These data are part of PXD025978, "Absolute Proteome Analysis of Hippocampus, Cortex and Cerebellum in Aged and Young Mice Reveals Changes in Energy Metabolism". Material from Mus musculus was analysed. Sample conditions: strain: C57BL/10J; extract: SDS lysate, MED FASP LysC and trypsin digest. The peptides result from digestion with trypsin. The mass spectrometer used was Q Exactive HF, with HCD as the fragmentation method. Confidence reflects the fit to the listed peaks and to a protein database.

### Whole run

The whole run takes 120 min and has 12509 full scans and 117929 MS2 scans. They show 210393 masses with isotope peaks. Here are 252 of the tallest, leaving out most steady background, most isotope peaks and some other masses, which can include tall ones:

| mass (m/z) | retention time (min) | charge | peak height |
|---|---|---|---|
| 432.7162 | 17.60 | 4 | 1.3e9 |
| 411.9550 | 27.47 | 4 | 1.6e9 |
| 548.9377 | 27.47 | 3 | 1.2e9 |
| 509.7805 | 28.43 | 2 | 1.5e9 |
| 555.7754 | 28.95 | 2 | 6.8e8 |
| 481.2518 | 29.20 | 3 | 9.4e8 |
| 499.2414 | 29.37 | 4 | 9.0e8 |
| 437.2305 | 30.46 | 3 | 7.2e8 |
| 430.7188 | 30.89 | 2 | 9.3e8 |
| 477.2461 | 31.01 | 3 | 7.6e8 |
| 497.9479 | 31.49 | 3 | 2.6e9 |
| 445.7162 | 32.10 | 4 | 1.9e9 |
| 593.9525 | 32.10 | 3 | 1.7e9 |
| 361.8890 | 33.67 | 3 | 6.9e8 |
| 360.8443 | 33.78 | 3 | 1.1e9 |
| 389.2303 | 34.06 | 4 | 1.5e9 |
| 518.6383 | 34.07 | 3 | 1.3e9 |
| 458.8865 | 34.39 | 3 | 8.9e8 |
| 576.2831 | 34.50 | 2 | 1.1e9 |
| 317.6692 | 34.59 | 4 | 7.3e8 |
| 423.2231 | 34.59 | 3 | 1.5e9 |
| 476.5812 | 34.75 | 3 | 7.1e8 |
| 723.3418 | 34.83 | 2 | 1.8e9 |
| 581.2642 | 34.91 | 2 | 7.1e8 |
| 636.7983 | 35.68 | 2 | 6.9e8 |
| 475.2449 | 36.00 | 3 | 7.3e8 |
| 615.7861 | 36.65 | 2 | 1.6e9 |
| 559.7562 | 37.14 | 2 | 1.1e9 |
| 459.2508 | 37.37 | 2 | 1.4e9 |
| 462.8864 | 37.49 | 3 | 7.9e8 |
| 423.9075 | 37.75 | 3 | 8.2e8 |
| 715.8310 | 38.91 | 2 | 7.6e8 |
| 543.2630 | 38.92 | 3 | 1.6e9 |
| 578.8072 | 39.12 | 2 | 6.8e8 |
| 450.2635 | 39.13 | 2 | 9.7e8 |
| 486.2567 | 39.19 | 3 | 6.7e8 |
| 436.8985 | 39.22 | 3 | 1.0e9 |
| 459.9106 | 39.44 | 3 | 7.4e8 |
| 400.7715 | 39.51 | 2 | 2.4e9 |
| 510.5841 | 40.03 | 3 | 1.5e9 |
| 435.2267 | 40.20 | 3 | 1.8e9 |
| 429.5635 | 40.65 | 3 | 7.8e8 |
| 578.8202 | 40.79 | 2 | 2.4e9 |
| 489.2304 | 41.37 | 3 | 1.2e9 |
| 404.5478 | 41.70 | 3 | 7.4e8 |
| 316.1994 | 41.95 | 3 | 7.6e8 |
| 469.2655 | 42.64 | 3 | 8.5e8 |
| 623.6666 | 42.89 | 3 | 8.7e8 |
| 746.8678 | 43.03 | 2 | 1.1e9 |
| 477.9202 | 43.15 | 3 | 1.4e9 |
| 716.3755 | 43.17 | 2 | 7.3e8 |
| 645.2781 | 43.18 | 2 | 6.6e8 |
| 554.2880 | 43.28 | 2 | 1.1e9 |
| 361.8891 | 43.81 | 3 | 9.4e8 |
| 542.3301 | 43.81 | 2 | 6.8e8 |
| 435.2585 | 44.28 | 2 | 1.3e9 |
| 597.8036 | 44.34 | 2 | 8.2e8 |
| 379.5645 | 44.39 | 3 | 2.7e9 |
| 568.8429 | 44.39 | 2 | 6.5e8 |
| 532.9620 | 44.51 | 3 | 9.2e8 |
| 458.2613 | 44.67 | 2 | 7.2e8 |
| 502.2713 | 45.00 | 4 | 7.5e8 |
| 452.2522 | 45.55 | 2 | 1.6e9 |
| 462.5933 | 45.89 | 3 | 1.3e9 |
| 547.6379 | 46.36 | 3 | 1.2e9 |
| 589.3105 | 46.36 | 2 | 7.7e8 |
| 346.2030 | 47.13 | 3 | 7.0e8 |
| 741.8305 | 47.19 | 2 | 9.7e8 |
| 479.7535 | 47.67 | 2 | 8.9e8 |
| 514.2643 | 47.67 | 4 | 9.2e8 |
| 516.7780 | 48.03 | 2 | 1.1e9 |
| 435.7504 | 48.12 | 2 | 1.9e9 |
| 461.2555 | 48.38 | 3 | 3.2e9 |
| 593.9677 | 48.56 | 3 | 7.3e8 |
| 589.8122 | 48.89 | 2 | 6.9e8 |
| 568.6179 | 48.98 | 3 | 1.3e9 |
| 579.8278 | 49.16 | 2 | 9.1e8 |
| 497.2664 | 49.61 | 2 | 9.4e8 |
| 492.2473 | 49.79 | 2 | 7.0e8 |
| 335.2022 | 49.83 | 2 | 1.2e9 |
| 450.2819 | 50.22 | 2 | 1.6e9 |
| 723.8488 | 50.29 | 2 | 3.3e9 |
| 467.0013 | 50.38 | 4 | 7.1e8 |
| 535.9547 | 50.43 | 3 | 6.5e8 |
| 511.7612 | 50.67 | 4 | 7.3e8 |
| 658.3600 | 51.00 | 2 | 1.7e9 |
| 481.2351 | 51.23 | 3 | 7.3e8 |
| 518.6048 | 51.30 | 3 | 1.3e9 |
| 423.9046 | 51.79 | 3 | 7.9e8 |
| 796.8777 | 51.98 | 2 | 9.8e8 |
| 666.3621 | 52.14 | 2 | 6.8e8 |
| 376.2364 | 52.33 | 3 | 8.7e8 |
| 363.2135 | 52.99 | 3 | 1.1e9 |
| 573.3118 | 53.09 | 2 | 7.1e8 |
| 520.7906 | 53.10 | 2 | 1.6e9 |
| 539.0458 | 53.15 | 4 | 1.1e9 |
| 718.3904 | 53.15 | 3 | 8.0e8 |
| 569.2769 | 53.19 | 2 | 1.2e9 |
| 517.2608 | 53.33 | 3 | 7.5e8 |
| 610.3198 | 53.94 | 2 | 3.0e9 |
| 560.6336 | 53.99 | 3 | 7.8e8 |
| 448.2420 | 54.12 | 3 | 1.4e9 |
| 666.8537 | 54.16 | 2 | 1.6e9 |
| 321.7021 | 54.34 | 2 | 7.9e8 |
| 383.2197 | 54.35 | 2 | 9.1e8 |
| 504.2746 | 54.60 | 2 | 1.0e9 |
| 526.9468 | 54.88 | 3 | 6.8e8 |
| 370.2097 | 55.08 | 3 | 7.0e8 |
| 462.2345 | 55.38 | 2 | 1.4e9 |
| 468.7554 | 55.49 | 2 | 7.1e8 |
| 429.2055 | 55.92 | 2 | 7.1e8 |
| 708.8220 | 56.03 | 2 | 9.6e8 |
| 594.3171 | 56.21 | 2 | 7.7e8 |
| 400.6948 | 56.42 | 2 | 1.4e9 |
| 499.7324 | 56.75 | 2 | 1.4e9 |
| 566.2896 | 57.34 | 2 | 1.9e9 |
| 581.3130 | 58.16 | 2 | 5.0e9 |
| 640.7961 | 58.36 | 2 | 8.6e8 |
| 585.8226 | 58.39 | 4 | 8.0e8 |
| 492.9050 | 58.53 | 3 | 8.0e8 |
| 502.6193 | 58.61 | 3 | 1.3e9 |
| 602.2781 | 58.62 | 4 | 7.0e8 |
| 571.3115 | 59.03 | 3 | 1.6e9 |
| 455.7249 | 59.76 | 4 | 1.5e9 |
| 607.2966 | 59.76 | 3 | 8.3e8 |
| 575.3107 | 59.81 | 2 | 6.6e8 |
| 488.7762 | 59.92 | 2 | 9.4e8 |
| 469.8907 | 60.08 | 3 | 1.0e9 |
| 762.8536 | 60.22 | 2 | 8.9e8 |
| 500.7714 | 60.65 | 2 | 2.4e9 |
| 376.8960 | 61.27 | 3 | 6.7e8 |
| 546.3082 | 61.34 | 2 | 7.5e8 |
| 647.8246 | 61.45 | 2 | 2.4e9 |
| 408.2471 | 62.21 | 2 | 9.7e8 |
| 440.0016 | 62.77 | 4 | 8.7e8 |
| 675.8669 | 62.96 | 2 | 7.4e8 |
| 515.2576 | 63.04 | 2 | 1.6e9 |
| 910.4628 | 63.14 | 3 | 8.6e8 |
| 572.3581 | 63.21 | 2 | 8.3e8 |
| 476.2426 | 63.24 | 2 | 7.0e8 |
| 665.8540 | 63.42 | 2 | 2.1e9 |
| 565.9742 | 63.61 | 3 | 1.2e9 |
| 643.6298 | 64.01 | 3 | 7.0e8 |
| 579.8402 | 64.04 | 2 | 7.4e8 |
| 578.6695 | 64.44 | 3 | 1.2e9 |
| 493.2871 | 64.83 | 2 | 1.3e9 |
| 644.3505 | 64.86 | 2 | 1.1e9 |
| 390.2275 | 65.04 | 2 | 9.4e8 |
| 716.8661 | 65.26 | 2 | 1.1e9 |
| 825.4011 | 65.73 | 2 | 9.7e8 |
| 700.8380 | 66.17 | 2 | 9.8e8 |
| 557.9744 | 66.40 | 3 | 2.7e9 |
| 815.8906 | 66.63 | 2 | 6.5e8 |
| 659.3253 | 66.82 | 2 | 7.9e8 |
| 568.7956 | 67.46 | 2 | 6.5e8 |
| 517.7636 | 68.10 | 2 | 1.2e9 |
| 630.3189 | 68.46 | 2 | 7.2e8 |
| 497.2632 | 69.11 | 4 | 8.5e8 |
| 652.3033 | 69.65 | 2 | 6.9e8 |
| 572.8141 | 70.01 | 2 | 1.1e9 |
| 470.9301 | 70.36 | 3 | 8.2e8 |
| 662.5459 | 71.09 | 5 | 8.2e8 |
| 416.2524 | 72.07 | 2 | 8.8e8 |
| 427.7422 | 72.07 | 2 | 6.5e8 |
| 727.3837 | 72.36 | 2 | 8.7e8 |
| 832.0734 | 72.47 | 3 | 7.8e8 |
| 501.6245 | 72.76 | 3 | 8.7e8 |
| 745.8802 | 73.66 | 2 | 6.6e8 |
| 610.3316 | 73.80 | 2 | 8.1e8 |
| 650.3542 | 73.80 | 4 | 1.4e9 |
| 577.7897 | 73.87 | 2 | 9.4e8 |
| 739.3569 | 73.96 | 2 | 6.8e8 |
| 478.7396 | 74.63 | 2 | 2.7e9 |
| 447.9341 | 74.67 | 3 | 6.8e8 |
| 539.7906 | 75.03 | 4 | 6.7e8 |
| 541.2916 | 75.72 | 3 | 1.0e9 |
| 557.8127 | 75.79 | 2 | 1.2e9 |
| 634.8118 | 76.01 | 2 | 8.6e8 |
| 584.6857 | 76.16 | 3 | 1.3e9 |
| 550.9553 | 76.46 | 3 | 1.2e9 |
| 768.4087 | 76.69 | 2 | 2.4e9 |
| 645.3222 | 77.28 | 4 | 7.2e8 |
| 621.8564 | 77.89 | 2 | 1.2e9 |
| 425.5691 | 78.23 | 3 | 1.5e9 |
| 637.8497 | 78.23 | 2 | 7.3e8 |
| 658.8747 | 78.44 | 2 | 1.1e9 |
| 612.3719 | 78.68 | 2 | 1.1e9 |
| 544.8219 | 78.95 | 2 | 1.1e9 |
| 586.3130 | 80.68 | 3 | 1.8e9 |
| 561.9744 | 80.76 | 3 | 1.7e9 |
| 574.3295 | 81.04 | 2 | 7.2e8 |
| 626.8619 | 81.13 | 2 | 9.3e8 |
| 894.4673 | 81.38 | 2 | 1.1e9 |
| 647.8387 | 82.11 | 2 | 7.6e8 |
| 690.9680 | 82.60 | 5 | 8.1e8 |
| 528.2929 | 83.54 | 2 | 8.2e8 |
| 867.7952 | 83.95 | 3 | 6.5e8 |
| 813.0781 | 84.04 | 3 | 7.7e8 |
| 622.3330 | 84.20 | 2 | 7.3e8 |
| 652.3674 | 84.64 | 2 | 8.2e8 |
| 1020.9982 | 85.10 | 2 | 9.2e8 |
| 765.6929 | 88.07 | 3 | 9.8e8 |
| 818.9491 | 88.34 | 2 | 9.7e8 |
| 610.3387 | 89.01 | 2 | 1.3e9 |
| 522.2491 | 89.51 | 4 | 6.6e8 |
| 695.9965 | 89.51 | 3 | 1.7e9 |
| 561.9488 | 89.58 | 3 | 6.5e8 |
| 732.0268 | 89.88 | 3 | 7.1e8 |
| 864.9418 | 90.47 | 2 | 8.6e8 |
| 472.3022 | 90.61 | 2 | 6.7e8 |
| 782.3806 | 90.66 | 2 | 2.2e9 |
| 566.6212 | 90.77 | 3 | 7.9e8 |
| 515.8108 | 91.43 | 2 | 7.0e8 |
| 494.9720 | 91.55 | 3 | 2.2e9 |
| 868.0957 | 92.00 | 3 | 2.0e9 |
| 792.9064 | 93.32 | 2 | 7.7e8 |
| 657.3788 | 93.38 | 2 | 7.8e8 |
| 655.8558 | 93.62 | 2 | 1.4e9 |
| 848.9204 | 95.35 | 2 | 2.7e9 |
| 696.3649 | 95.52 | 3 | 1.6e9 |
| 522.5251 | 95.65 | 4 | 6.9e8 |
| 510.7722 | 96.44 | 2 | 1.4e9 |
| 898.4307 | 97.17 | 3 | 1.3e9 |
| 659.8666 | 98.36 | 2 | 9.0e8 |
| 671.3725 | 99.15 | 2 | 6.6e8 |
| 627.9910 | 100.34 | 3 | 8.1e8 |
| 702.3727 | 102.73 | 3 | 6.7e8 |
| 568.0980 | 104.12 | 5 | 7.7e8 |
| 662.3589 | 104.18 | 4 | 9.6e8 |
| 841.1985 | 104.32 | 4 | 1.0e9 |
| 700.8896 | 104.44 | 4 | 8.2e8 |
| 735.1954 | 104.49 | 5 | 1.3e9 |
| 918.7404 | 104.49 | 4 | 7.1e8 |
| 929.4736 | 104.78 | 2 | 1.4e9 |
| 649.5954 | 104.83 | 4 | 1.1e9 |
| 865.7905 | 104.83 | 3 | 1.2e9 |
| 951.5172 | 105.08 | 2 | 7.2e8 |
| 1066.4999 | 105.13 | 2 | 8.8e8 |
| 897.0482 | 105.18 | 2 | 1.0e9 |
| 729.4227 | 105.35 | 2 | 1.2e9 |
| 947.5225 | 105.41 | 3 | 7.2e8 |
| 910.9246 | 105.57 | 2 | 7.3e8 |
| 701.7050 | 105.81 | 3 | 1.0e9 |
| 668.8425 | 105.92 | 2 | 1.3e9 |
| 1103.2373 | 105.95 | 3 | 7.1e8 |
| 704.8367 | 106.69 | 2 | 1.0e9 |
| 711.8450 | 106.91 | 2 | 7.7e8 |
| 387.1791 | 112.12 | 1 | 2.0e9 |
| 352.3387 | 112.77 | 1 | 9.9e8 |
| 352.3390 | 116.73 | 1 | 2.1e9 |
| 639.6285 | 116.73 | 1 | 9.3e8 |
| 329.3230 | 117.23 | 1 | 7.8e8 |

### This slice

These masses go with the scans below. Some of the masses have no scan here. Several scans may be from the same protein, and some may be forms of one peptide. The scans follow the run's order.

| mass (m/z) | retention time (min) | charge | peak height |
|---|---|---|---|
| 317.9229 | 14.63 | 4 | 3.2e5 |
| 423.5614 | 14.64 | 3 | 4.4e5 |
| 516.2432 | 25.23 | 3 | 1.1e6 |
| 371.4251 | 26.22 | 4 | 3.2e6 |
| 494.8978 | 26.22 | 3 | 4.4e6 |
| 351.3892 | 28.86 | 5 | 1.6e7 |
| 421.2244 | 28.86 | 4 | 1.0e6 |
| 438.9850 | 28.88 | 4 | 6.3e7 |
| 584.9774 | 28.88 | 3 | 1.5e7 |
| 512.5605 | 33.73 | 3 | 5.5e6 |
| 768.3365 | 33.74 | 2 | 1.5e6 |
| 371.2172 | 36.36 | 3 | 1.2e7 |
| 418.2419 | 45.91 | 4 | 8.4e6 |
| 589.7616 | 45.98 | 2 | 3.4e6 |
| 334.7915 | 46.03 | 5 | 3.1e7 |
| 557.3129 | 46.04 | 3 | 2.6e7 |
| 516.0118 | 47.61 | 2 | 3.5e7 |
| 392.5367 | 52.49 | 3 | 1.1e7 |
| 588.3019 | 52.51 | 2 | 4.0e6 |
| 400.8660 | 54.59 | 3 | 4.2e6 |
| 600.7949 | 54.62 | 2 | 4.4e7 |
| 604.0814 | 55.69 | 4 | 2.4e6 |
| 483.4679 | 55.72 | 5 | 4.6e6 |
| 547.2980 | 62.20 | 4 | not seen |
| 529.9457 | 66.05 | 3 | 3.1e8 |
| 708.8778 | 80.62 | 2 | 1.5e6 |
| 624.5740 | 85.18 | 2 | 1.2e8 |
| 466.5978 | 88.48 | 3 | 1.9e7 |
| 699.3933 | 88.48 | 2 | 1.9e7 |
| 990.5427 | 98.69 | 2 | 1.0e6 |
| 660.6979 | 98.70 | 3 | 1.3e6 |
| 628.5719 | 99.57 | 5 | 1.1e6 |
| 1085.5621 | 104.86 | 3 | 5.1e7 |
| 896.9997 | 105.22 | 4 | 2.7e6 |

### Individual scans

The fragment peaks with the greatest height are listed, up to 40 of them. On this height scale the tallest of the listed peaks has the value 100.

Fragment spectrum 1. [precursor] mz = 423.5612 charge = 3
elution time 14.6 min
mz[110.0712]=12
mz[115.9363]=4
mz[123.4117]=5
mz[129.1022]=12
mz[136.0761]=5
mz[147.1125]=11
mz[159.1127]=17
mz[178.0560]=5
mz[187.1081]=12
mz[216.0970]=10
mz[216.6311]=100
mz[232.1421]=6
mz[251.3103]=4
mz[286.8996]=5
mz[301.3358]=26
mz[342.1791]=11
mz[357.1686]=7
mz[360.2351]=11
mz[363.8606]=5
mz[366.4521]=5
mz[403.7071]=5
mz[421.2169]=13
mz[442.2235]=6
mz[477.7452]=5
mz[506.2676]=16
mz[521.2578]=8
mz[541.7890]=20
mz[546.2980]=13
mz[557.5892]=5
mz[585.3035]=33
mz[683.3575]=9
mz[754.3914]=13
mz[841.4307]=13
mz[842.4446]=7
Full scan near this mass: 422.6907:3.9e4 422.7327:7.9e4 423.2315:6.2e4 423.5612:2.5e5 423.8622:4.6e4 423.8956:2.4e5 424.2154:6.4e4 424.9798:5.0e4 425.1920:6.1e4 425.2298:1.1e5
Best hit: VSAGLSAHADGRK
Probability: 99%
Source protein: Ectopic P granules protein 5 homolog (Epg5, Q80TA9)
Interpreted peaks: Imm-H 110.0712; y1-H2O 129.1022; y1 147.1125; a2 159.1127; b2 187.1081; internal-SAG 216.0970; y6 2+ 342.1791; y3 360.2351; y8 2+ 421.2169; y10 2+ 506.2676; y11 2+ 541.7890; y5 546.2980; y12 2+ 585.3035; y6 683.3575; y7 754.3914; y8 841.4307

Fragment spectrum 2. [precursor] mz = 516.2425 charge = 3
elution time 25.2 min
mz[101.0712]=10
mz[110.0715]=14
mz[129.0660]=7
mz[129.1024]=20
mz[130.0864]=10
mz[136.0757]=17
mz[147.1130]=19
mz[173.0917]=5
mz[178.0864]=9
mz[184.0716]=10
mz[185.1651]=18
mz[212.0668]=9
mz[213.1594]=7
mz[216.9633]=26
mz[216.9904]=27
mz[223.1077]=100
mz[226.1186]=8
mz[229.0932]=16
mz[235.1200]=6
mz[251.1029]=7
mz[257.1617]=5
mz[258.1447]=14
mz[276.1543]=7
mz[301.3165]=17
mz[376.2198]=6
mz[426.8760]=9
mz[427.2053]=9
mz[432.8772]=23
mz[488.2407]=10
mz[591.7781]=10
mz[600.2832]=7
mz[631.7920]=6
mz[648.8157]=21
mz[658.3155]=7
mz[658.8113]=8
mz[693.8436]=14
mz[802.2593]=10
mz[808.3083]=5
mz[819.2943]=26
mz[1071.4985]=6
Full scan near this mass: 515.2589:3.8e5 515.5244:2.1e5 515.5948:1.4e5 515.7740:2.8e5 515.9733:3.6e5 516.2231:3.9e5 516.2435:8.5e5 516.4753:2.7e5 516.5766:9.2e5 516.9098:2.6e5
Best hit: SYPQDDHTNLTQK
Probability: 90%
Source protein: Phenylalanine--tRNA ligase, mitochondrial (Fars2, Q99M01)
Interpreted peaks: Imm-Q 101.0712; Imm-H 110.0715; y1-H2O 129.1024; y1-NH3 130.0864; Imm-Y 136.0757; y1 147.1130; a2 223.1077; internal-PQ 226.1186; b2 251.1029; y2-H2O 257.1617; y2-NH3 258.1447; y3 376.2198; y11 3+ 432.8772; y10-NH3 2+ 591.7781; y10 2+ 600.2832; y11 2+ 648.8157; y9 1071.4985

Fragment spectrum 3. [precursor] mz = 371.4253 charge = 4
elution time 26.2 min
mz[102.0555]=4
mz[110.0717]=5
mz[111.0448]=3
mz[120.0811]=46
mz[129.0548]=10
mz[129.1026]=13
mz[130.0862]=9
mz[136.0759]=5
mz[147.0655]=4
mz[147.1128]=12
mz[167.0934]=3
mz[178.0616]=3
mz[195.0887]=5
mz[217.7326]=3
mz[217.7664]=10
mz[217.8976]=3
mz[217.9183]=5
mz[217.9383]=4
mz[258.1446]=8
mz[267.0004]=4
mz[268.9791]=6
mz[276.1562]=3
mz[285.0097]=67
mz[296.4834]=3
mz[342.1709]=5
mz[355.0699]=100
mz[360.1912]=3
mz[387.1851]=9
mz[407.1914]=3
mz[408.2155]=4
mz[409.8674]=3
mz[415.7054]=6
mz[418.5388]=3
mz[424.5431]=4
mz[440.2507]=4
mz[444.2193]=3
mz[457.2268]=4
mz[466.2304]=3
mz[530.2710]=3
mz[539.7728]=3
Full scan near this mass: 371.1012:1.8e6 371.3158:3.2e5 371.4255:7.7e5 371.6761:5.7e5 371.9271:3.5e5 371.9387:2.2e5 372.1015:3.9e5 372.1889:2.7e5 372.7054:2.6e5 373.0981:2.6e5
Best hit: FGHGRFQTM(ox)EEK
Probability: 90%
Source protein: Large ribosomal subunit protein uL3 (Rpl3, P27659)
Interpreted peaks: Imm-E 102.0555; Imm-H 110.0717; Imm-F 120.0811; y1-H2O 129.1026; y1-NH3 130.0862; y1 147.1128; y2-H2O 258.1446; y2 276.1562; y3-H2O 387.1851; b7-NH3 2+ 407.1914; b7 2+ 415.7054; b8-H2O 2+ 457.2268; b8 2+ 466.2304

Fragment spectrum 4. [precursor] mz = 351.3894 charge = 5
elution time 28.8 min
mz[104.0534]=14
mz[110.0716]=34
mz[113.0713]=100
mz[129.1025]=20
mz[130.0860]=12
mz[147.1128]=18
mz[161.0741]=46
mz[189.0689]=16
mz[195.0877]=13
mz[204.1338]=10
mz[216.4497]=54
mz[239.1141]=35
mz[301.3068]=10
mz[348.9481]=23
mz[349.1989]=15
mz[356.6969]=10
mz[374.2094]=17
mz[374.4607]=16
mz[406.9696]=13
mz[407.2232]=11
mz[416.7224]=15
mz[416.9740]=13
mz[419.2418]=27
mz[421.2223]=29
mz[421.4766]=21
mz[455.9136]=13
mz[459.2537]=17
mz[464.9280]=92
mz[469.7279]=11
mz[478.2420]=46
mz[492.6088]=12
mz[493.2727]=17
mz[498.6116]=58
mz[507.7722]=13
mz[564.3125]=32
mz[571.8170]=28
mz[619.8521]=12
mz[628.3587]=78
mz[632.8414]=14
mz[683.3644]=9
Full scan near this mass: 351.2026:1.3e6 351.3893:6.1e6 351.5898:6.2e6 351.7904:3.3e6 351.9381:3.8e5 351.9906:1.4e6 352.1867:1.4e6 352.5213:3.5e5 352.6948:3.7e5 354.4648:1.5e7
Best hit: AGMTHIVREVDRPGSK
Probability: 90%
Source protein: Large ribosomal subunit protein uL3 (Rpl3, P27659)
Interpreted peaks: Imm-M 104.0534; Imm-H 110.0716; y1-H2O 129.1025; y1-NH3 130.0860; y1 147.1128; y11 3+ 419.2418; y12 3+ 464.9280; y13 3+ 498.6116; y10 2+ 571.8170; y11-NH3 2+ 619.8521; y11 2+ 628.3587

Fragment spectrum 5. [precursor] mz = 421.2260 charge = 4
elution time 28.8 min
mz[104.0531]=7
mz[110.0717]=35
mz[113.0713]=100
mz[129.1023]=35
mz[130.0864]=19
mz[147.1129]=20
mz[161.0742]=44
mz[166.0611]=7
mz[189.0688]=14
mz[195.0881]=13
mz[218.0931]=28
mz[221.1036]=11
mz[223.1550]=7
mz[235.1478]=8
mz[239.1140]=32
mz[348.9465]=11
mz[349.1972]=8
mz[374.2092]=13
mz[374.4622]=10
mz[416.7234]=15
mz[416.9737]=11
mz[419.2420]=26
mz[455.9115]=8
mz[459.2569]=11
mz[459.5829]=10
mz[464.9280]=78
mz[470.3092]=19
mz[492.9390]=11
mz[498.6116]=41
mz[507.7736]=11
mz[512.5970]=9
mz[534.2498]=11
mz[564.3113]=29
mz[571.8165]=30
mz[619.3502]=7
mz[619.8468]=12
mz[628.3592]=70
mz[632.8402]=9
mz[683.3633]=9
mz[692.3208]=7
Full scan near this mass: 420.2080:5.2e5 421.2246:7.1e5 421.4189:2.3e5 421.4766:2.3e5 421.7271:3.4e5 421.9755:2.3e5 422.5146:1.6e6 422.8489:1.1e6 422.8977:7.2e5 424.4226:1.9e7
Compared with scan 4, the neutral mass is about 71.04 Da lighter. The two peak together, so the shorter may have broken off the longer in the ion source. Recurring here: scan 4's y1, y10 2+, y11 2+, y11 3+, y12 3+ and y13 3+.
Best hit: GMTHIVREVDRPGSK
Probability: 90%
Source protein: Large ribosomal subunit protein uL3 (Rpl3, P27659)
Interpreted peaks: Imm-M 104.0531; Imm-H 110.0717; y1-H2O 129.1023; y1-NH3 130.0864; y1 147.1129; a2 161.0742; b2 189.0688; internal-TH-H2O 221.1036; internal-TH 239.1140; y12 4+ 348.9465; y12 4+ 13C 349.1972; y13 4+ 374.2092; y13 4+ 13C 374.4622; precursor-H2O 4+ 416.7234; precursor-H2O 4+ 13C 416.9737; y11 3+ 419.2420; y12 3+ 464.9280; y13 3+ 498.6116; b14 3+ 512.5970; y10 2+ 571.8165; y11-H2O 2+ 619.3502; y11-NH3 2+ 619.8468; y11 2+ 628.3592

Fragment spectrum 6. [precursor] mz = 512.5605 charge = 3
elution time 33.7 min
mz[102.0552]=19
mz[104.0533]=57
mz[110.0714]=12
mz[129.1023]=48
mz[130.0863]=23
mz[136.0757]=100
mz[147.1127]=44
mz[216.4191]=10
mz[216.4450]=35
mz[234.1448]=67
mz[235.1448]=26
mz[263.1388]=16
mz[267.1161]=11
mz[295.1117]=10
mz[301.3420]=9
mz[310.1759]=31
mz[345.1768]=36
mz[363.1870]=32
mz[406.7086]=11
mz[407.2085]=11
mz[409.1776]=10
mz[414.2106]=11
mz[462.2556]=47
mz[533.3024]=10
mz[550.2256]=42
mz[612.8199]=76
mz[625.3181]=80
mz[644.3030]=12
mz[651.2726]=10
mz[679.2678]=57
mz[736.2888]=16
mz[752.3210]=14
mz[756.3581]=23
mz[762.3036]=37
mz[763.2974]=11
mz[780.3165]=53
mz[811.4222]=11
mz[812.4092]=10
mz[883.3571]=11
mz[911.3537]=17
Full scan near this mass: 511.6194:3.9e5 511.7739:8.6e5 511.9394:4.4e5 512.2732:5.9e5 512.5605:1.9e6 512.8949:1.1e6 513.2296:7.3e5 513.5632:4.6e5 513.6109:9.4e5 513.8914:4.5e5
Best hit: YRDDETMYVESK
Probability: 99%
Source protein: Actin-related protein 2/3 complex subunit 2 (Arpc2, Q9CVB6)
Interpreted peaks: Imm-E 102.0552; Imm-M 104.0533; y1-H2O 129.1023; y1-NH3 130.0863; Imm-Y 136.0757; y1 147.1127; y2 234.1448; internal-YV-CO 235.1448; internal-YV 263.1388; internal-MY-CO 267.1161; internal-MY 295.1117; y3-H2O 345.1768; y3 363.1870; y4 462.2556; b4 550.2256; y5 625.3181; a5 651.2726; b5 679.2678; a6 752.3210; y6 756.3581; b6-H2O 762.3036; b6 780.3165; a7 883.3571; b7 911.3537

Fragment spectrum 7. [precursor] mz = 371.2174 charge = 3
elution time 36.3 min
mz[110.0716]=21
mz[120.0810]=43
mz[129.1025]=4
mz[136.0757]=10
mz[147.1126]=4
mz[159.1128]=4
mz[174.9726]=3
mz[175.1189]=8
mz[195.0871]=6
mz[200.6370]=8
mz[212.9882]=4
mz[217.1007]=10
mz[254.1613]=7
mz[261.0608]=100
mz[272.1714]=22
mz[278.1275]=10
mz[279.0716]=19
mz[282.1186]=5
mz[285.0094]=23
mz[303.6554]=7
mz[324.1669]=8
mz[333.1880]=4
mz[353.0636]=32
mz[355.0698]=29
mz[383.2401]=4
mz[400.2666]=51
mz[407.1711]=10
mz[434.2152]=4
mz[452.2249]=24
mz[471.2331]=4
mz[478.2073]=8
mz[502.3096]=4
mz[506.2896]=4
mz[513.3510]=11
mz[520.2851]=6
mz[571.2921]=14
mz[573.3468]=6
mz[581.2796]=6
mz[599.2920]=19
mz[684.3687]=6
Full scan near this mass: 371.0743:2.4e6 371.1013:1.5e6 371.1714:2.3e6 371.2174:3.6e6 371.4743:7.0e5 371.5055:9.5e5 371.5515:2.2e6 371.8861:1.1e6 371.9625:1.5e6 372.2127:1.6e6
Best hit: HGSLGFLPRK
Probability: 99%
Source protein: Large ribosomal subunit protein uL3 (Rpl3, P27659)
Interpreted peaks: Imm-H 110.0716; Imm-F 120.0810; y1-H2O 129.1025; y1 147.1126; b2 195.0871; y3 2+ 200.6370; b3 282.1186; y3-NH3 383.2401; y3 400.2666; b5-H2O 434.2152; b5 452.2249; y4 513.3510; b6-H2O 581.2796; b6 599.2920
Probably co-isolated: SVHFYAECR (3+, m/z 371.17): y1 175.1189; y2 278.1275; b3 324.1669; y3 407.1711; b4 471.2331; y4 478.2073

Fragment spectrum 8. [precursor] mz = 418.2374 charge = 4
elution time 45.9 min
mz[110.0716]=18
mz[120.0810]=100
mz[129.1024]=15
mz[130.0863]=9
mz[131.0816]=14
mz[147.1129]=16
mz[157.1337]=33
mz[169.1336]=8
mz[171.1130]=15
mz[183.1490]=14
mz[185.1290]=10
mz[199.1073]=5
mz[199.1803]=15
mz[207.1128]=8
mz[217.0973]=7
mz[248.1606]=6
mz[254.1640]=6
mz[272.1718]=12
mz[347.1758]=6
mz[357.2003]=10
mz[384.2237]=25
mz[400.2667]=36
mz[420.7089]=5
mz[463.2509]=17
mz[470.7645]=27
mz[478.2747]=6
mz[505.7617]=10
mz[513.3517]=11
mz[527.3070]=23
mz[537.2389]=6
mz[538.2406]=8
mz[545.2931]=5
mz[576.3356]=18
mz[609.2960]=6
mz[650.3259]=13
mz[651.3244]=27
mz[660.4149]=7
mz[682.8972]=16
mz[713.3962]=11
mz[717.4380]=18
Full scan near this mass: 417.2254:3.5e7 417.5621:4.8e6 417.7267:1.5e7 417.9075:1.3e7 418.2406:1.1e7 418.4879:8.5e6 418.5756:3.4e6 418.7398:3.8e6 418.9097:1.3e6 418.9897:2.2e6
Compared with scan 7, this peptide measures about 558.29 Da heavier. Shared peaks include scan 7's y1, y3 and y4.
Best hit: FSAPRHGSLGFLPRK
Probability: 99%
Source protein: Large ribosomal subunit protein uL3 (Rpl3, P27659)
Interpreted peaks: Imm-H 110.0716; Imm-F 120.0810; y1-H2O 129.1024; y1-NH3 130.0863; y1 147.1129; internal-LG 171.1130; a2 207.1128; b2-H2O 217.0973; y3 400.2667; b8 2+ 420.7089; b10 2+ 505.7617; y4 513.3517; y5 660.4149; y12 2+ 682.8972; y6 717.4380

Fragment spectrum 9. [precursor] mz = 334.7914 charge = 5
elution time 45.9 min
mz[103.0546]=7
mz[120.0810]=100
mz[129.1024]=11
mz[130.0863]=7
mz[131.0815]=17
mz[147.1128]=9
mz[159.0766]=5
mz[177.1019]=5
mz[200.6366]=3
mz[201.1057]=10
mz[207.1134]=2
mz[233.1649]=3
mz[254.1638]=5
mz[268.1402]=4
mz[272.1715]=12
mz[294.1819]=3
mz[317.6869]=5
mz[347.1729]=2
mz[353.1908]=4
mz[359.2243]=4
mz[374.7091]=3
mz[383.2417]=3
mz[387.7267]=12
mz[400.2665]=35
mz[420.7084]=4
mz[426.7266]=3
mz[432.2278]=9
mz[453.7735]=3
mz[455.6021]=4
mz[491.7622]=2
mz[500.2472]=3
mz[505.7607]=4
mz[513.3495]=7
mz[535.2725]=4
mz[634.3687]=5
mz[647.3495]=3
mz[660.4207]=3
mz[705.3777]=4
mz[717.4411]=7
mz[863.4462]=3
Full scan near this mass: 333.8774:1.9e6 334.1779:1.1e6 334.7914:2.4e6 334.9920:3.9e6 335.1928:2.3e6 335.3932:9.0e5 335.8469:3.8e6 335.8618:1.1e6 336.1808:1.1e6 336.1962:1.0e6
The same neutral mass as scan 8, at another charge and at about the same time. Shared peaks include scan 8's b8 2+, b10 2+, y1, y3, y4, y5 and y6.
Best hit: FSAPRHGSLGFLPRK
Probability: 99%
Source protein: Large ribosomal subunit protein uL3 (Rpl3, P27659)
Interpreted peaks: Imm-F 120.0810; y1-H2O 129.1024; y1-NH3 130.0863; internal-SA-CO 131.0815; y1 147.1128; internal-SA 159.0766; y3 2+ 200.6366; a2 207.1134; y6 2+ 359.2243; y3-NH3 383.2417; y3 400.2665; b8 2+ 420.7084; y12 3+ 455.6021; b10 2+ 505.7607; y4 513.3495; internal-PRHGS 535.2725; y11 2+ 634.3687; y5 660.4207; y6 717.4411

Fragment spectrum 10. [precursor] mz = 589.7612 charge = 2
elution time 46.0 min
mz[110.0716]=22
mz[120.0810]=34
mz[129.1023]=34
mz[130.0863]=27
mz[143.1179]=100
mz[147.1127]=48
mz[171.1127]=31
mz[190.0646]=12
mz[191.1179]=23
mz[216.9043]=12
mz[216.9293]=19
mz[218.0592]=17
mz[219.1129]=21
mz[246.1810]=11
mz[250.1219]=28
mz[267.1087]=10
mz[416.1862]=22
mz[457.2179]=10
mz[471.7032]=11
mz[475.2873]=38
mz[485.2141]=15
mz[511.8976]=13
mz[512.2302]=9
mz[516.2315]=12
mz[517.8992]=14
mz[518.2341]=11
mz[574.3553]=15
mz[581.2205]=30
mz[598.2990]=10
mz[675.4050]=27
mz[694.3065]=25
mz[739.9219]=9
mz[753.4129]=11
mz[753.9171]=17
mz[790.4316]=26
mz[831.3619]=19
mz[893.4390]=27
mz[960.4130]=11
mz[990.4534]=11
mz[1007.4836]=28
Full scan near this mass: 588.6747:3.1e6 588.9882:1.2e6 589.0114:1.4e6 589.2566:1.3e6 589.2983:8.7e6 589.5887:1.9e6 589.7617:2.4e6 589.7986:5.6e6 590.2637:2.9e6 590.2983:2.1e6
Best hit: FAEHISDECK
Probability: 99%
Source protein: Large ribosomal subunit protein uL3 (Rpl3, P27659)
Interpreted peaks: Imm-H 110.0716; Imm-F 120.0810; y1-H2O 129.1023; y1-NH3 130.0863; y1 147.1127; a2 191.1179; b2 219.1129; y2 250.1219; internal-EH 267.1087; y7 2+ 416.1862; a4 457.2179; y8-H2O 2+ 471.7032; b4 485.2141; y9 2+ 516.2315; y5 581.2205; b5 598.2990; y6 694.3065; y7 831.3619; y8 960.4130

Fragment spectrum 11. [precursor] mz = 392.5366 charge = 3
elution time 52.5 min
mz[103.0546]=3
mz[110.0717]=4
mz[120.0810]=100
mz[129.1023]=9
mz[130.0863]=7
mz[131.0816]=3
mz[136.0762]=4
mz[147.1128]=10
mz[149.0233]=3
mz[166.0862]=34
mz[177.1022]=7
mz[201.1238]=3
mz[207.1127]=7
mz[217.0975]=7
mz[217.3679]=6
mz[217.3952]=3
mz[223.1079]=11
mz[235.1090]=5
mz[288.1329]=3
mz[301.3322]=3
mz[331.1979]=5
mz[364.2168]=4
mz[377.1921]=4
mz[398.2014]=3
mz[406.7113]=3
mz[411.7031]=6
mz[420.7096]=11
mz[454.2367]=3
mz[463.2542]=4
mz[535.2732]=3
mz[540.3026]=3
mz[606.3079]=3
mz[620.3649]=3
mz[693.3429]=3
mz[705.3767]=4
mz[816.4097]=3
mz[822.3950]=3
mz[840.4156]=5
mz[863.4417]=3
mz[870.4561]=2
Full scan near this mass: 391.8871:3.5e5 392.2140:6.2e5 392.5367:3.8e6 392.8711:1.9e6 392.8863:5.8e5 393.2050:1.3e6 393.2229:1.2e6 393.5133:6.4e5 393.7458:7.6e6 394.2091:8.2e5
Against scan 8, the neutral mass is about 494.33 Da lighter. The peaks in common include scan 8's b8 2+. Shifted by that mass: scan 8's y5 to 166.0862 (y1 here), y6 to 223.1079 (y2 here).
Best hit: FSAPRHGSLGF
Probability: 99%
Source protein: Large ribosomal subunit protein uL3 (Rpl3, P27659)
Interpreted peaks: Imm-H 110.0717; Imm-F 120.0810; y1 166.0862; internal-SL 201.1238; a2 207.1127; b2-H2O 217.0975; y2 223.1079; b2 235.1090; b3-H2O 288.1329; b7 2+ 377.1921; b8-H2O 2+ 411.7031; b8 2+ 420.7096; internal-PRHGS 535.2732; b8-H2O 822.3950; b8 840.4156; y8 870.4561

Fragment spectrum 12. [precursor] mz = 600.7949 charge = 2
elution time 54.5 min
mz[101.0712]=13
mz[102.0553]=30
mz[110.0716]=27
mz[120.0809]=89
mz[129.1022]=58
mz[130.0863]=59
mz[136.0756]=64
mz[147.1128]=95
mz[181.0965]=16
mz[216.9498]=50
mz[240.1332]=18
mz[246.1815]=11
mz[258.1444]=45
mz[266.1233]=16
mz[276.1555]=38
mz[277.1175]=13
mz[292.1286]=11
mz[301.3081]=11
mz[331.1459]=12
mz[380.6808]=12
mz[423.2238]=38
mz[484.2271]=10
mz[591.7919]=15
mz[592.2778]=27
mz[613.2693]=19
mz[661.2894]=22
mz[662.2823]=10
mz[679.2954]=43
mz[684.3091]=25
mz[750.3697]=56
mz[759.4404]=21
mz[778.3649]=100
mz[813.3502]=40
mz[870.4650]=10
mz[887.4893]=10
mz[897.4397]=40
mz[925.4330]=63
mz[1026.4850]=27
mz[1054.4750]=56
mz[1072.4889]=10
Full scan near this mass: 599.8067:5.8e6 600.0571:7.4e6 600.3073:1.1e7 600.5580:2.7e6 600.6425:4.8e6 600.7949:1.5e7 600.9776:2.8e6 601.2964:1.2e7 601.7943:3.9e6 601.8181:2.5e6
Best hit: RNCFASVFEK
Probability: 99%
Source protein: Actin-related protein 2/3 complex subunit 2 (Arpc2, Q9CVB6)
Interpreted peaks: Imm-E 102.0553; Imm-F 120.0809; y1-H2O 129.1022; y1-NH3 130.0863; y1 147.1128; y2-H2O 258.1444; y2 276.1555; internal-FE 277.1175; b6-H2O 2+ 331.1459; b7-H2O 2+ 380.6808; y3 423.2238; precursor-H2O 2+ 591.7919; b6-H2O 661.2894; b6 679.2954; a7 750.3697; b7 778.3649; a8 897.4397; b8 925.4330; a9 1026.4850; b9 1054.4750

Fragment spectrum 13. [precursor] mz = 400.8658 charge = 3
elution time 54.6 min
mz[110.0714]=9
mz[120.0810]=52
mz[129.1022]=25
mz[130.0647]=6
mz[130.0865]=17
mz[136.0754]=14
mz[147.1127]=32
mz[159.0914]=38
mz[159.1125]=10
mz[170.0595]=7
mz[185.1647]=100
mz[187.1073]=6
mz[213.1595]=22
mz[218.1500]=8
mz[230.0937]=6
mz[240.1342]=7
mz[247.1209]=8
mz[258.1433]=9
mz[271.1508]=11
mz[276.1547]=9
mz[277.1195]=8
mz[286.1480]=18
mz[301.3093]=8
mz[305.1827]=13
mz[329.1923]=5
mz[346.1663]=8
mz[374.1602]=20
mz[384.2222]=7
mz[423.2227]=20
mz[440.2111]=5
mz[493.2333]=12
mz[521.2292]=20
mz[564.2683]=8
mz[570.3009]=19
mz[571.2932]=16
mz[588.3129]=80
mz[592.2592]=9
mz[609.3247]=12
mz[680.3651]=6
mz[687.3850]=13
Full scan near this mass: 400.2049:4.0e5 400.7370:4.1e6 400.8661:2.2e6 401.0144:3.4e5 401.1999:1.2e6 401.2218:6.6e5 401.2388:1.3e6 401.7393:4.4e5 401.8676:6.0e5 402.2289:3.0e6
The same neutral mass as scan 12, at another charge and at about the same time. Shared peaks include scan 12's y1, y2 and y3.
Best hit: RNCFASVFEK
Probability: 99%
Source protein: Actin-related protein 2/3 complex subunit 2 (Arpc2, Q9CVB6)
Interpreted peaks: Imm-F 120.0810; y1-H2O 129.1022; y1-NH3 130.0865; y1 147.1127; y2-H2O 258.1433; b2 271.1508; y2 276.1547; a3 346.1663; b3 374.1602; y3 423.2227; a4 493.2333; b4 521.2292; a5 564.2683; b5 592.2592; y5 609.3247; y6 680.3651

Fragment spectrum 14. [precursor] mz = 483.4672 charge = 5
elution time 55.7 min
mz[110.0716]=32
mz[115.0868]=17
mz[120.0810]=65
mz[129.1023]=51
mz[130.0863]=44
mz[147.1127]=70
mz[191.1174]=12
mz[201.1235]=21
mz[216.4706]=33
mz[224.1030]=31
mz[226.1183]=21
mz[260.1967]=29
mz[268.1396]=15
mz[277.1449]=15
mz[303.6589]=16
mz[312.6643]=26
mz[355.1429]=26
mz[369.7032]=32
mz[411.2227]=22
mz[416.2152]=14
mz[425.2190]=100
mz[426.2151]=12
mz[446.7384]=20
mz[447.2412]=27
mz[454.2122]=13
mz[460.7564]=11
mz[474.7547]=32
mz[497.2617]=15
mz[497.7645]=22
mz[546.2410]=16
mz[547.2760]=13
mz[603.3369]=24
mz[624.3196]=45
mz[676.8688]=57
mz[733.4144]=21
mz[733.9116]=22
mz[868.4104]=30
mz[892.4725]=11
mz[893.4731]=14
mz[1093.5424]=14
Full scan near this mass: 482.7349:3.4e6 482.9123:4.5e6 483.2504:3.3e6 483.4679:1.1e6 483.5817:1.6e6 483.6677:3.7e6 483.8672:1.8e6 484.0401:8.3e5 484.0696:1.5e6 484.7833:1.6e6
Best hit: RASHTAPQVLFSHREPPLELK
Probability: 90%
Source protein: Actin-related protein 2/3 complex subunit 2 (Arpc2, Q9CVB6)
Interpreted peaks: Imm-H 110.0716; Imm-F 120.0810; y1-H2O 129.1023; y1-NH3 130.0863; y1 147.1127; internal-PQ 226.1183; y2 260.1967; b5-H2O 2+ 268.1396; b5 2+ 277.1449; b6-H2O 2+ 303.6589; b6 2+ 312.6643; b8-H2O 2+ 416.2152; b8 2+ 425.2190; b9 2+ 474.7547; y10 2+ 603.3369; b6 624.3196; y11 2+ 676.8688; y12 2+ 733.4144; y12 2+ 13C 733.9116

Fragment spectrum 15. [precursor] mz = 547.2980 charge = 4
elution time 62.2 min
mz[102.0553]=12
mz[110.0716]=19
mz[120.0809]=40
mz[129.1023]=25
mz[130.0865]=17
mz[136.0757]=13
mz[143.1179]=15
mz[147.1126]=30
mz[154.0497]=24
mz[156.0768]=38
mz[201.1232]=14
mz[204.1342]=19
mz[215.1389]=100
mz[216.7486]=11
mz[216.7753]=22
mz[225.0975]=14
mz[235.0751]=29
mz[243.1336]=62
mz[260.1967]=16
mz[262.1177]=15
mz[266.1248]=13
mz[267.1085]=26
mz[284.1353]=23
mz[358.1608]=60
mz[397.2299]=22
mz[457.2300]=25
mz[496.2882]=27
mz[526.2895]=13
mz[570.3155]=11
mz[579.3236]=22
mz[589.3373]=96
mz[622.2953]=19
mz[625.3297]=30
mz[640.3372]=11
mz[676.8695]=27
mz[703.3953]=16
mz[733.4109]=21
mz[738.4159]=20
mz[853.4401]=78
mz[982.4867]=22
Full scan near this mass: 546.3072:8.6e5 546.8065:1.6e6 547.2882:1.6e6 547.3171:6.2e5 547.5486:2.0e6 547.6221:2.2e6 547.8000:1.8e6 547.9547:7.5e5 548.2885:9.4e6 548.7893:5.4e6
Relative to scan 14, the neutral mass is about 227.14 Da lighter. Shared peaks include that scan's y1, y2, y11 2+ and y12 2+.
Best hit: SHTAPQVLFSHREPPLELK
Probability: 90%
Source protein: Actin-related protein 2/3 complex subunit 2 (Arpc2, Q9CVB6)
Interpreted peaks: Imm-E 102.0553; Imm-H 110.0716; Imm-F 120.0809; y1-H2O 129.1023; y1-NH3 130.0865; y1 147.1126; b2 225.0975; y2 260.1967; b6 622.2953; y11 2+ 676.8695; y12 2+ 733.4109

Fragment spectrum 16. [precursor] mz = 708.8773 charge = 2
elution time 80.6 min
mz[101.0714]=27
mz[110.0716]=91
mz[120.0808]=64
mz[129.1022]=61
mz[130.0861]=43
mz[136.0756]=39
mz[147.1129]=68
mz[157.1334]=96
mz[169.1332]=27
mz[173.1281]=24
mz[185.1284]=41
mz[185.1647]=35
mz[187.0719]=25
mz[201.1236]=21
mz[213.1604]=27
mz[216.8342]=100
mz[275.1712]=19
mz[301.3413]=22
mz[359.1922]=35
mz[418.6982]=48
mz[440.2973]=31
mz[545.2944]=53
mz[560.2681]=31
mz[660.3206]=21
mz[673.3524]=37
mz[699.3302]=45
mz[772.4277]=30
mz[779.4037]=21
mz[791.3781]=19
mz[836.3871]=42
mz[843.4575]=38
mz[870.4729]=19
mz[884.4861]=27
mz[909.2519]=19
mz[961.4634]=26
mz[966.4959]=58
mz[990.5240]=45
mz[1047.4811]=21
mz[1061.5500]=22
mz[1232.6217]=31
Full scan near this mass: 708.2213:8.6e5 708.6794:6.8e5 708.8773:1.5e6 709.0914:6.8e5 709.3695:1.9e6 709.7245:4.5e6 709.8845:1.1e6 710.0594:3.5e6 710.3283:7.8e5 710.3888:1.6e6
Best hit: AIGNAFAVLSNPDK
Probability: 99%
Source protein: DnaJ homolog subfamily C member 18 (Dnajc18, Q9CZJ9)
Interpreted peaks: Imm-F 120.0808; y1-H2O 129.1022; y1-NH3 130.0861; y1 147.1129; a2 157.1334; b2 185.1284; y3 359.1922; y5 560.2681; y6 673.3524; y8 843.4575; y9 990.5240; y12 1232.6217

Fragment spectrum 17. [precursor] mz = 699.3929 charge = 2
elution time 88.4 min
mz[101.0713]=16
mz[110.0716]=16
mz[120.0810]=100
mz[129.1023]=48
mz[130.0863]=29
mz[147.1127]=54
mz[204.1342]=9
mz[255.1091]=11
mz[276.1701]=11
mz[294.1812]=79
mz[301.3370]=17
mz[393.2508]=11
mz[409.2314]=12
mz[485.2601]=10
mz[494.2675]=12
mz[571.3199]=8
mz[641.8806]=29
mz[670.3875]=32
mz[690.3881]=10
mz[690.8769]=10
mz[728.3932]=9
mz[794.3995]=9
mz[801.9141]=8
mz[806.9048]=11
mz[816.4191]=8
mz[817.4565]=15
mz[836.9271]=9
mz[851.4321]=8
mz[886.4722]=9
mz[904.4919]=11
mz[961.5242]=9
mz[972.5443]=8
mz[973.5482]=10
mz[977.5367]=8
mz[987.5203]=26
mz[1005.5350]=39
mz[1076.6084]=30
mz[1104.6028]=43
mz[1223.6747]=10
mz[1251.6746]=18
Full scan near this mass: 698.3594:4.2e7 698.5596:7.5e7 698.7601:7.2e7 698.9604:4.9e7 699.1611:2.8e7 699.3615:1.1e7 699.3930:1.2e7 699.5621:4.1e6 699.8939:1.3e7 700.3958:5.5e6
Best hit: DRVTVVFSTVFK
Probability: 99%
Source protein: Actin-related protein 2/3 complex subunit 2 (Arpc2, Q9CVB6)
Interpreted peaks: Imm-F 120.0810; y1-H2O 129.1023; y1-NH3 130.0863; y1 147.1127; b2-NH3 255.1091; y2-H2O 276.1701; y2 294.1812; y3 393.2508; b7 2+ 409.2314; b9-H2O 2+ 494.2675; b5 571.3199; y11 2+ 641.8806; b6 670.3875; precursor-H2O 2+ 690.3881; precursor-NH3 2+ 690.8769; y6 728.3932; b7 817.4565; b8-H2O 886.4722; b8 904.4919; a9 977.5367; b9-H2O 987.5203; b9 1005.5350; a10 1076.6084; b10 1104.6028; a11 1223.6747; b11 1251.6746

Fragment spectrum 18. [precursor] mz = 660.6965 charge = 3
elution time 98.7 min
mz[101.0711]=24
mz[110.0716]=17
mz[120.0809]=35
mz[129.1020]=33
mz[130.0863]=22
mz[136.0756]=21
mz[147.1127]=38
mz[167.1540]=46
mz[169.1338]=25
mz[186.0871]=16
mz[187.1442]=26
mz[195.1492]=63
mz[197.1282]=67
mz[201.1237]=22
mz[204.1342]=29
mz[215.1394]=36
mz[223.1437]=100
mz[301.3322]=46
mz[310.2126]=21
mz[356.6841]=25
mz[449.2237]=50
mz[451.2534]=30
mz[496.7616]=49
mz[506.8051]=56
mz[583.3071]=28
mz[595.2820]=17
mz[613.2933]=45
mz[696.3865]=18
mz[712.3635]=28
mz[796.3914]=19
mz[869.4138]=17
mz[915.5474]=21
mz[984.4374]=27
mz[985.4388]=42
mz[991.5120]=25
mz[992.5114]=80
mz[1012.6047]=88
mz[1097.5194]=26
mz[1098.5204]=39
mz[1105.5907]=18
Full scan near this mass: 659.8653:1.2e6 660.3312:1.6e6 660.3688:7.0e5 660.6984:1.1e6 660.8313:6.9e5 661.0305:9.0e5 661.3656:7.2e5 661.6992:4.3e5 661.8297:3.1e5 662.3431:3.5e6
Best hit: PAASQSAVQGAPGSVLEILGK
Probability: 90%
Source protein: Phenylalanine--tRNA ligase, mitochondrial (Fars2, Q99M01)
Interpreted peaks: Imm-Q 101.0711; y1-H2O 129.1020; y1-NH3 130.0863; y1 147.1127; y2 204.1342; y10 2+ 506.8051; internal-PGSVLE 583.3071; b7-H2O 595.2820; b7 613.2933; b8 712.3635; y9 915.5474; y10 1012.6047

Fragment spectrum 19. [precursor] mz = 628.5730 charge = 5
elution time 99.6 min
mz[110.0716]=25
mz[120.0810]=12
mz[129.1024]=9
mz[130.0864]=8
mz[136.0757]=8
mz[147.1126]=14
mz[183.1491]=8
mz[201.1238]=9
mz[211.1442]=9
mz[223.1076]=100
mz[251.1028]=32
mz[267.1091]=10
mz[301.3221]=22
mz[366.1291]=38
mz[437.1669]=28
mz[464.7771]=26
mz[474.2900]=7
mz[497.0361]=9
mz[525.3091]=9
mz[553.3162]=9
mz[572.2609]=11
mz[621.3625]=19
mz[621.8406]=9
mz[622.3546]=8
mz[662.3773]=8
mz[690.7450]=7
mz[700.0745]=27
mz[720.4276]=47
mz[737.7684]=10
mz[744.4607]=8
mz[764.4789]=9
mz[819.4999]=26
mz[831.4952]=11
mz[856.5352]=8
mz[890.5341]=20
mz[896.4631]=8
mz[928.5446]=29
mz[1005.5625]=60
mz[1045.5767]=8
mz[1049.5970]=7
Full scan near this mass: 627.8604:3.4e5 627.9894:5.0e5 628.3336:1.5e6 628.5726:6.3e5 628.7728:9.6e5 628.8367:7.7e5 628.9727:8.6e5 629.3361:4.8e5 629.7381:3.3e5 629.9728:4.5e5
Best hit: HEAPHPPLLLHPVRPPVPLIPSAALLTQK
Probability: 90%
Source protein: Ectopic P granules protein 5 homolog (Epg5, Q80TA9)
Interpreted peaks: Imm-H 110.0716; y1-H2O 129.1024; y1-NH3 130.0864; y1 147.1126; b2 267.1091; y9 2+ 464.7771; b10 2+ 553.3162; b5 572.2609; b11 2+ 621.8406; b18 3+ 662.3773; b19 3+ 700.0745; b20 3+ 737.7684; y7 744.4607; y8 831.4952; y24 3+ 856.5352; y9 928.5446; b19 2+ 1049.5970
Probably co-isolated: SYDAVVFDVLK (2+, m/z 628.33): b2 251.1028; b3 366.1291; b4 437.1669; y4 474.2900; y5 621.3625; y6 720.4276; y7 819.4999; y8 890.5341; y9 1005.5625

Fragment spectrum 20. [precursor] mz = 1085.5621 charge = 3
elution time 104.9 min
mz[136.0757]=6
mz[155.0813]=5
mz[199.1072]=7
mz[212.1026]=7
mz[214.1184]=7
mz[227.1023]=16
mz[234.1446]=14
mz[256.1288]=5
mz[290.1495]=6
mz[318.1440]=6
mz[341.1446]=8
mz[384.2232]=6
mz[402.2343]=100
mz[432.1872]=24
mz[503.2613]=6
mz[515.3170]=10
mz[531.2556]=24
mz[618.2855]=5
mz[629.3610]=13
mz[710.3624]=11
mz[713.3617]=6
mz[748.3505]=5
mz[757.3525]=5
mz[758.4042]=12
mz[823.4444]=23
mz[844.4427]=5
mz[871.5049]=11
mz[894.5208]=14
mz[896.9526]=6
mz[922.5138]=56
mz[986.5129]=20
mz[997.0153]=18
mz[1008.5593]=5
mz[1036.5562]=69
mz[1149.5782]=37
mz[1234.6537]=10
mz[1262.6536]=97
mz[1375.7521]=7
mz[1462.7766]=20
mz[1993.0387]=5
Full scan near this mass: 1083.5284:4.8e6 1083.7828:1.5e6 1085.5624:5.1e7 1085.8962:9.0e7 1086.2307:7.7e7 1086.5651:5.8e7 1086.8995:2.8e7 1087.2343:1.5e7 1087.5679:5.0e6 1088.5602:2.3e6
Best hit: RVYGSFLVNPEPGYNVSLLYDLENLPASK
Probability: 99%
Source protein: Actin-related protein 2/3 complex subunit 2 (Arpc2, Q9CVB6)
Interpreted peaks: Imm-Y 136.0757; internal-PG 155.0813; internal-PE-CO 199.1072; internal-NP 212.1026; internal-VN 214.1184; internal-PE 227.1023; y2 234.1446; internal-PAS 256.1288; internal-PGY 318.1440; internal-NPE 341.1446; y4-H2O 384.2232; y4 402.2343; internal-PGYN 432.1872; y5 515.3170; internal-PGYNV 531.2556; internal-PGYNVS 618.2855; y6 629.3610; b6 710.3624; y7 758.4042; b7 823.4444; a8 894.5208; b16 2+ 896.9526; b8 922.5138; y9 986.5129; b18 2+ 997.0153; a9 1008.5593; b9 1036.5562; y10 1149.5782; a11 1234.6537; b11 1262.6536; y12 1375.7521; y13 1462.7766

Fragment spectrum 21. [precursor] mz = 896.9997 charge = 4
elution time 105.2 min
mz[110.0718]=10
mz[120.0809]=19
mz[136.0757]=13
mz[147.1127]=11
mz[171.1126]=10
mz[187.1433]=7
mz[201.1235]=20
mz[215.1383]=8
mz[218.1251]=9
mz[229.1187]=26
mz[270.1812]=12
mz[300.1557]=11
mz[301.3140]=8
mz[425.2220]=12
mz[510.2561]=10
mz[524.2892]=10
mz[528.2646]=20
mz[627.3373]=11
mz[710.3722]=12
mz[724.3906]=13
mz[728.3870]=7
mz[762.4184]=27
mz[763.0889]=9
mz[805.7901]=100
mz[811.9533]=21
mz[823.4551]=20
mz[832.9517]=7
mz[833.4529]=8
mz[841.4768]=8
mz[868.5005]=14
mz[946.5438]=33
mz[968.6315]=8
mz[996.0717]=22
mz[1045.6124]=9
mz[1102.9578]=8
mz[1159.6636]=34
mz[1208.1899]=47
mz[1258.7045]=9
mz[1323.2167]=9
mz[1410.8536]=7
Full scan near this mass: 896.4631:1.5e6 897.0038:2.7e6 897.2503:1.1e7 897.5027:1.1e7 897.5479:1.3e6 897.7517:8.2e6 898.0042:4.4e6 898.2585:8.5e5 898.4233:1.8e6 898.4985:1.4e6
Best hit: EVVEAVTIVETPPMVVVGIVGYVETPRGLRTFK
Probability: 99%
Source protein: Large ribosomal subunit protein uL3 (Rpl3, P27659)
Interpreted peaks: Imm-F 120.0809; Imm-Y 136.0757; y1 147.1127; internal-AV 171.1126; internal-TI-CO 187.1433; a2 201.1235; internal-TI 215.1383; b2 229.1187; internal-VGI 270.1812; internal-VEA 300.1557; internal-PPMV 425.2220; b5-H2O 510.2561; internal-PPMVV 524.2892; b5 528.2646; b6 627.3373; b7-H2O 710.3722; b7 728.3870; y13 2+ 762.4184; y22 3+ 805.7901; y14 2+ 811.9533; b8-H2O 823.4551; b8 841.4768; y15 2+ 868.5005; y17 2+ 946.5438; y18 2+ 996.0717; y19 2+ 1045.6124; y21 2+ 1159.6636; y22 2+ 1208.1899; y23 2+ 1258.7045; y24 2+ 1323.2167

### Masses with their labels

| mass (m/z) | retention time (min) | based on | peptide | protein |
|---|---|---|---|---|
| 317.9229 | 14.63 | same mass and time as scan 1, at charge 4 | VSAGLSAHADGRK | Epg5 |
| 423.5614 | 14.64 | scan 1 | VSAGLSAHADGRK | Epg5 |
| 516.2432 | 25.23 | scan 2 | SYPQDDHTNLTQK | Fars2 |
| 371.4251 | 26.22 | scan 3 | FGHGRFQTM(ox)EEK | Rpl3 |
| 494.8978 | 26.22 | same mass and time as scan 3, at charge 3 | FGHGRFQTM(ox)EEK | Rpl3 |
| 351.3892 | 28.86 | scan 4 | AGMTHIVREVDRPGSK | Rpl3 |
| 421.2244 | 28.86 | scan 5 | GMTHIVREVDRPGSK | Rpl3 |
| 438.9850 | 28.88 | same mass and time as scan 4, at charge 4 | AGMTHIVREVDRPGSK | Rpl3 |
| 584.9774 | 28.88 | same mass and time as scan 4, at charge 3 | AGMTHIVREVDRPGSK | Rpl3 |
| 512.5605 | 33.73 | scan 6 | YRDDETMYVESK | Arpc2 |
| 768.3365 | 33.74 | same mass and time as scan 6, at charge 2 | YRDDETMYVESK | Arpc2 |
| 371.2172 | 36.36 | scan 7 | HGSLGFLPRK | Rpl3 |
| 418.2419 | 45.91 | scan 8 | FSAPRHGSLGFLPRK | Rpl3 |
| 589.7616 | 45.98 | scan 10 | FAEHISDECK | Rpl3 |
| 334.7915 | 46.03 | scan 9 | FSAPRHGSLGFLPRK | Rpl3 |
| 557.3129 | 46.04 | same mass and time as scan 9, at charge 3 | FSAPRHGSLGFLPRK | Rpl3 |
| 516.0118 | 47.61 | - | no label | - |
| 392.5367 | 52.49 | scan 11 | FSAPRHGSLGF | Rpl3 |
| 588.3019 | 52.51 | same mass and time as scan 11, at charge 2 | FSAPRHGSLGF | Rpl3 |
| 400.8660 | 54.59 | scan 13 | RNCFASVFEK | Arpc2 |
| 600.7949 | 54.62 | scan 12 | RNCFASVFEK | Arpc2 |
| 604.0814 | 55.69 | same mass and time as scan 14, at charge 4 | RASHTAPQVLFSHREPPLELK | Arpc2 |
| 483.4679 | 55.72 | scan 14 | RASHTAPQVLFSHREPPLELK | Arpc2 |
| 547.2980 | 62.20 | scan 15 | SHTAPQVLFSHREPPLELK | Arpc2 |
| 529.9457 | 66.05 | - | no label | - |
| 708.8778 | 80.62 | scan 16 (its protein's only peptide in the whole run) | AIGNAFAVLSNPDK | Dnajc18 (rests on one peptide) |
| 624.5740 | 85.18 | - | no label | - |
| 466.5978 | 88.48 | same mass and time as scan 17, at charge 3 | DRVTVVFSTVFK | Arpc2 |
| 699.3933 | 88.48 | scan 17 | DRVTVVFSTVFK | Arpc2 |
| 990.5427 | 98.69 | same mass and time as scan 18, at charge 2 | PAASQSAVQGAPGSVLEILGK | Fars2 |
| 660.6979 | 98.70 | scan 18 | PAASQSAVQGAPGSVLEILGK | Fars2 |
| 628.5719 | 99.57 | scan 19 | HEAPHPPLLLHPVRPPVPLIPSAALLTQK | Epg5 |
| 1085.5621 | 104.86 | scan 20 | RVYGSFLVNPEPGYNVSLLYDLENLPASK | Arpc2 |
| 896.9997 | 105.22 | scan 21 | EVVEAVTIVETPPMVVVGIVGYVETPRGLRTFK | Rpl3 |

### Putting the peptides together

- Scans 1 and 19: 2 peptides of Ectopic P granules protein 5 homolog (Epg5, Q80TA9). These scans cover residues 1496-1524 and 2186-2198 of its 2572 residues.
- Scans 2 and 18: 2 peptides of Phenylalanine--tRNA ligase, mitochondrial (Fars2, Q99M01). These scans cover residues 36-69 of its 451 residues.
- Scans 3, 4, 5, 7, 8, 9, 10, 11 and 21: 8 peptides of Large ribosomal subunit protein uL3 (Rpl3, P27659). These scans cover residues 6-20, 51-66, 71-103, 106-115 and 374-385 of its 403 residues.
- Scans 6, 12, 13, 14, 15, 17 and 20: 6 peptides of Actin-related protein 2/3 complex subunit 2 (Arpc2, Q9CVB6). These scans cover residues 78-106, 118-127, 146-157, 159-170 and 190-210 of its 300 residues.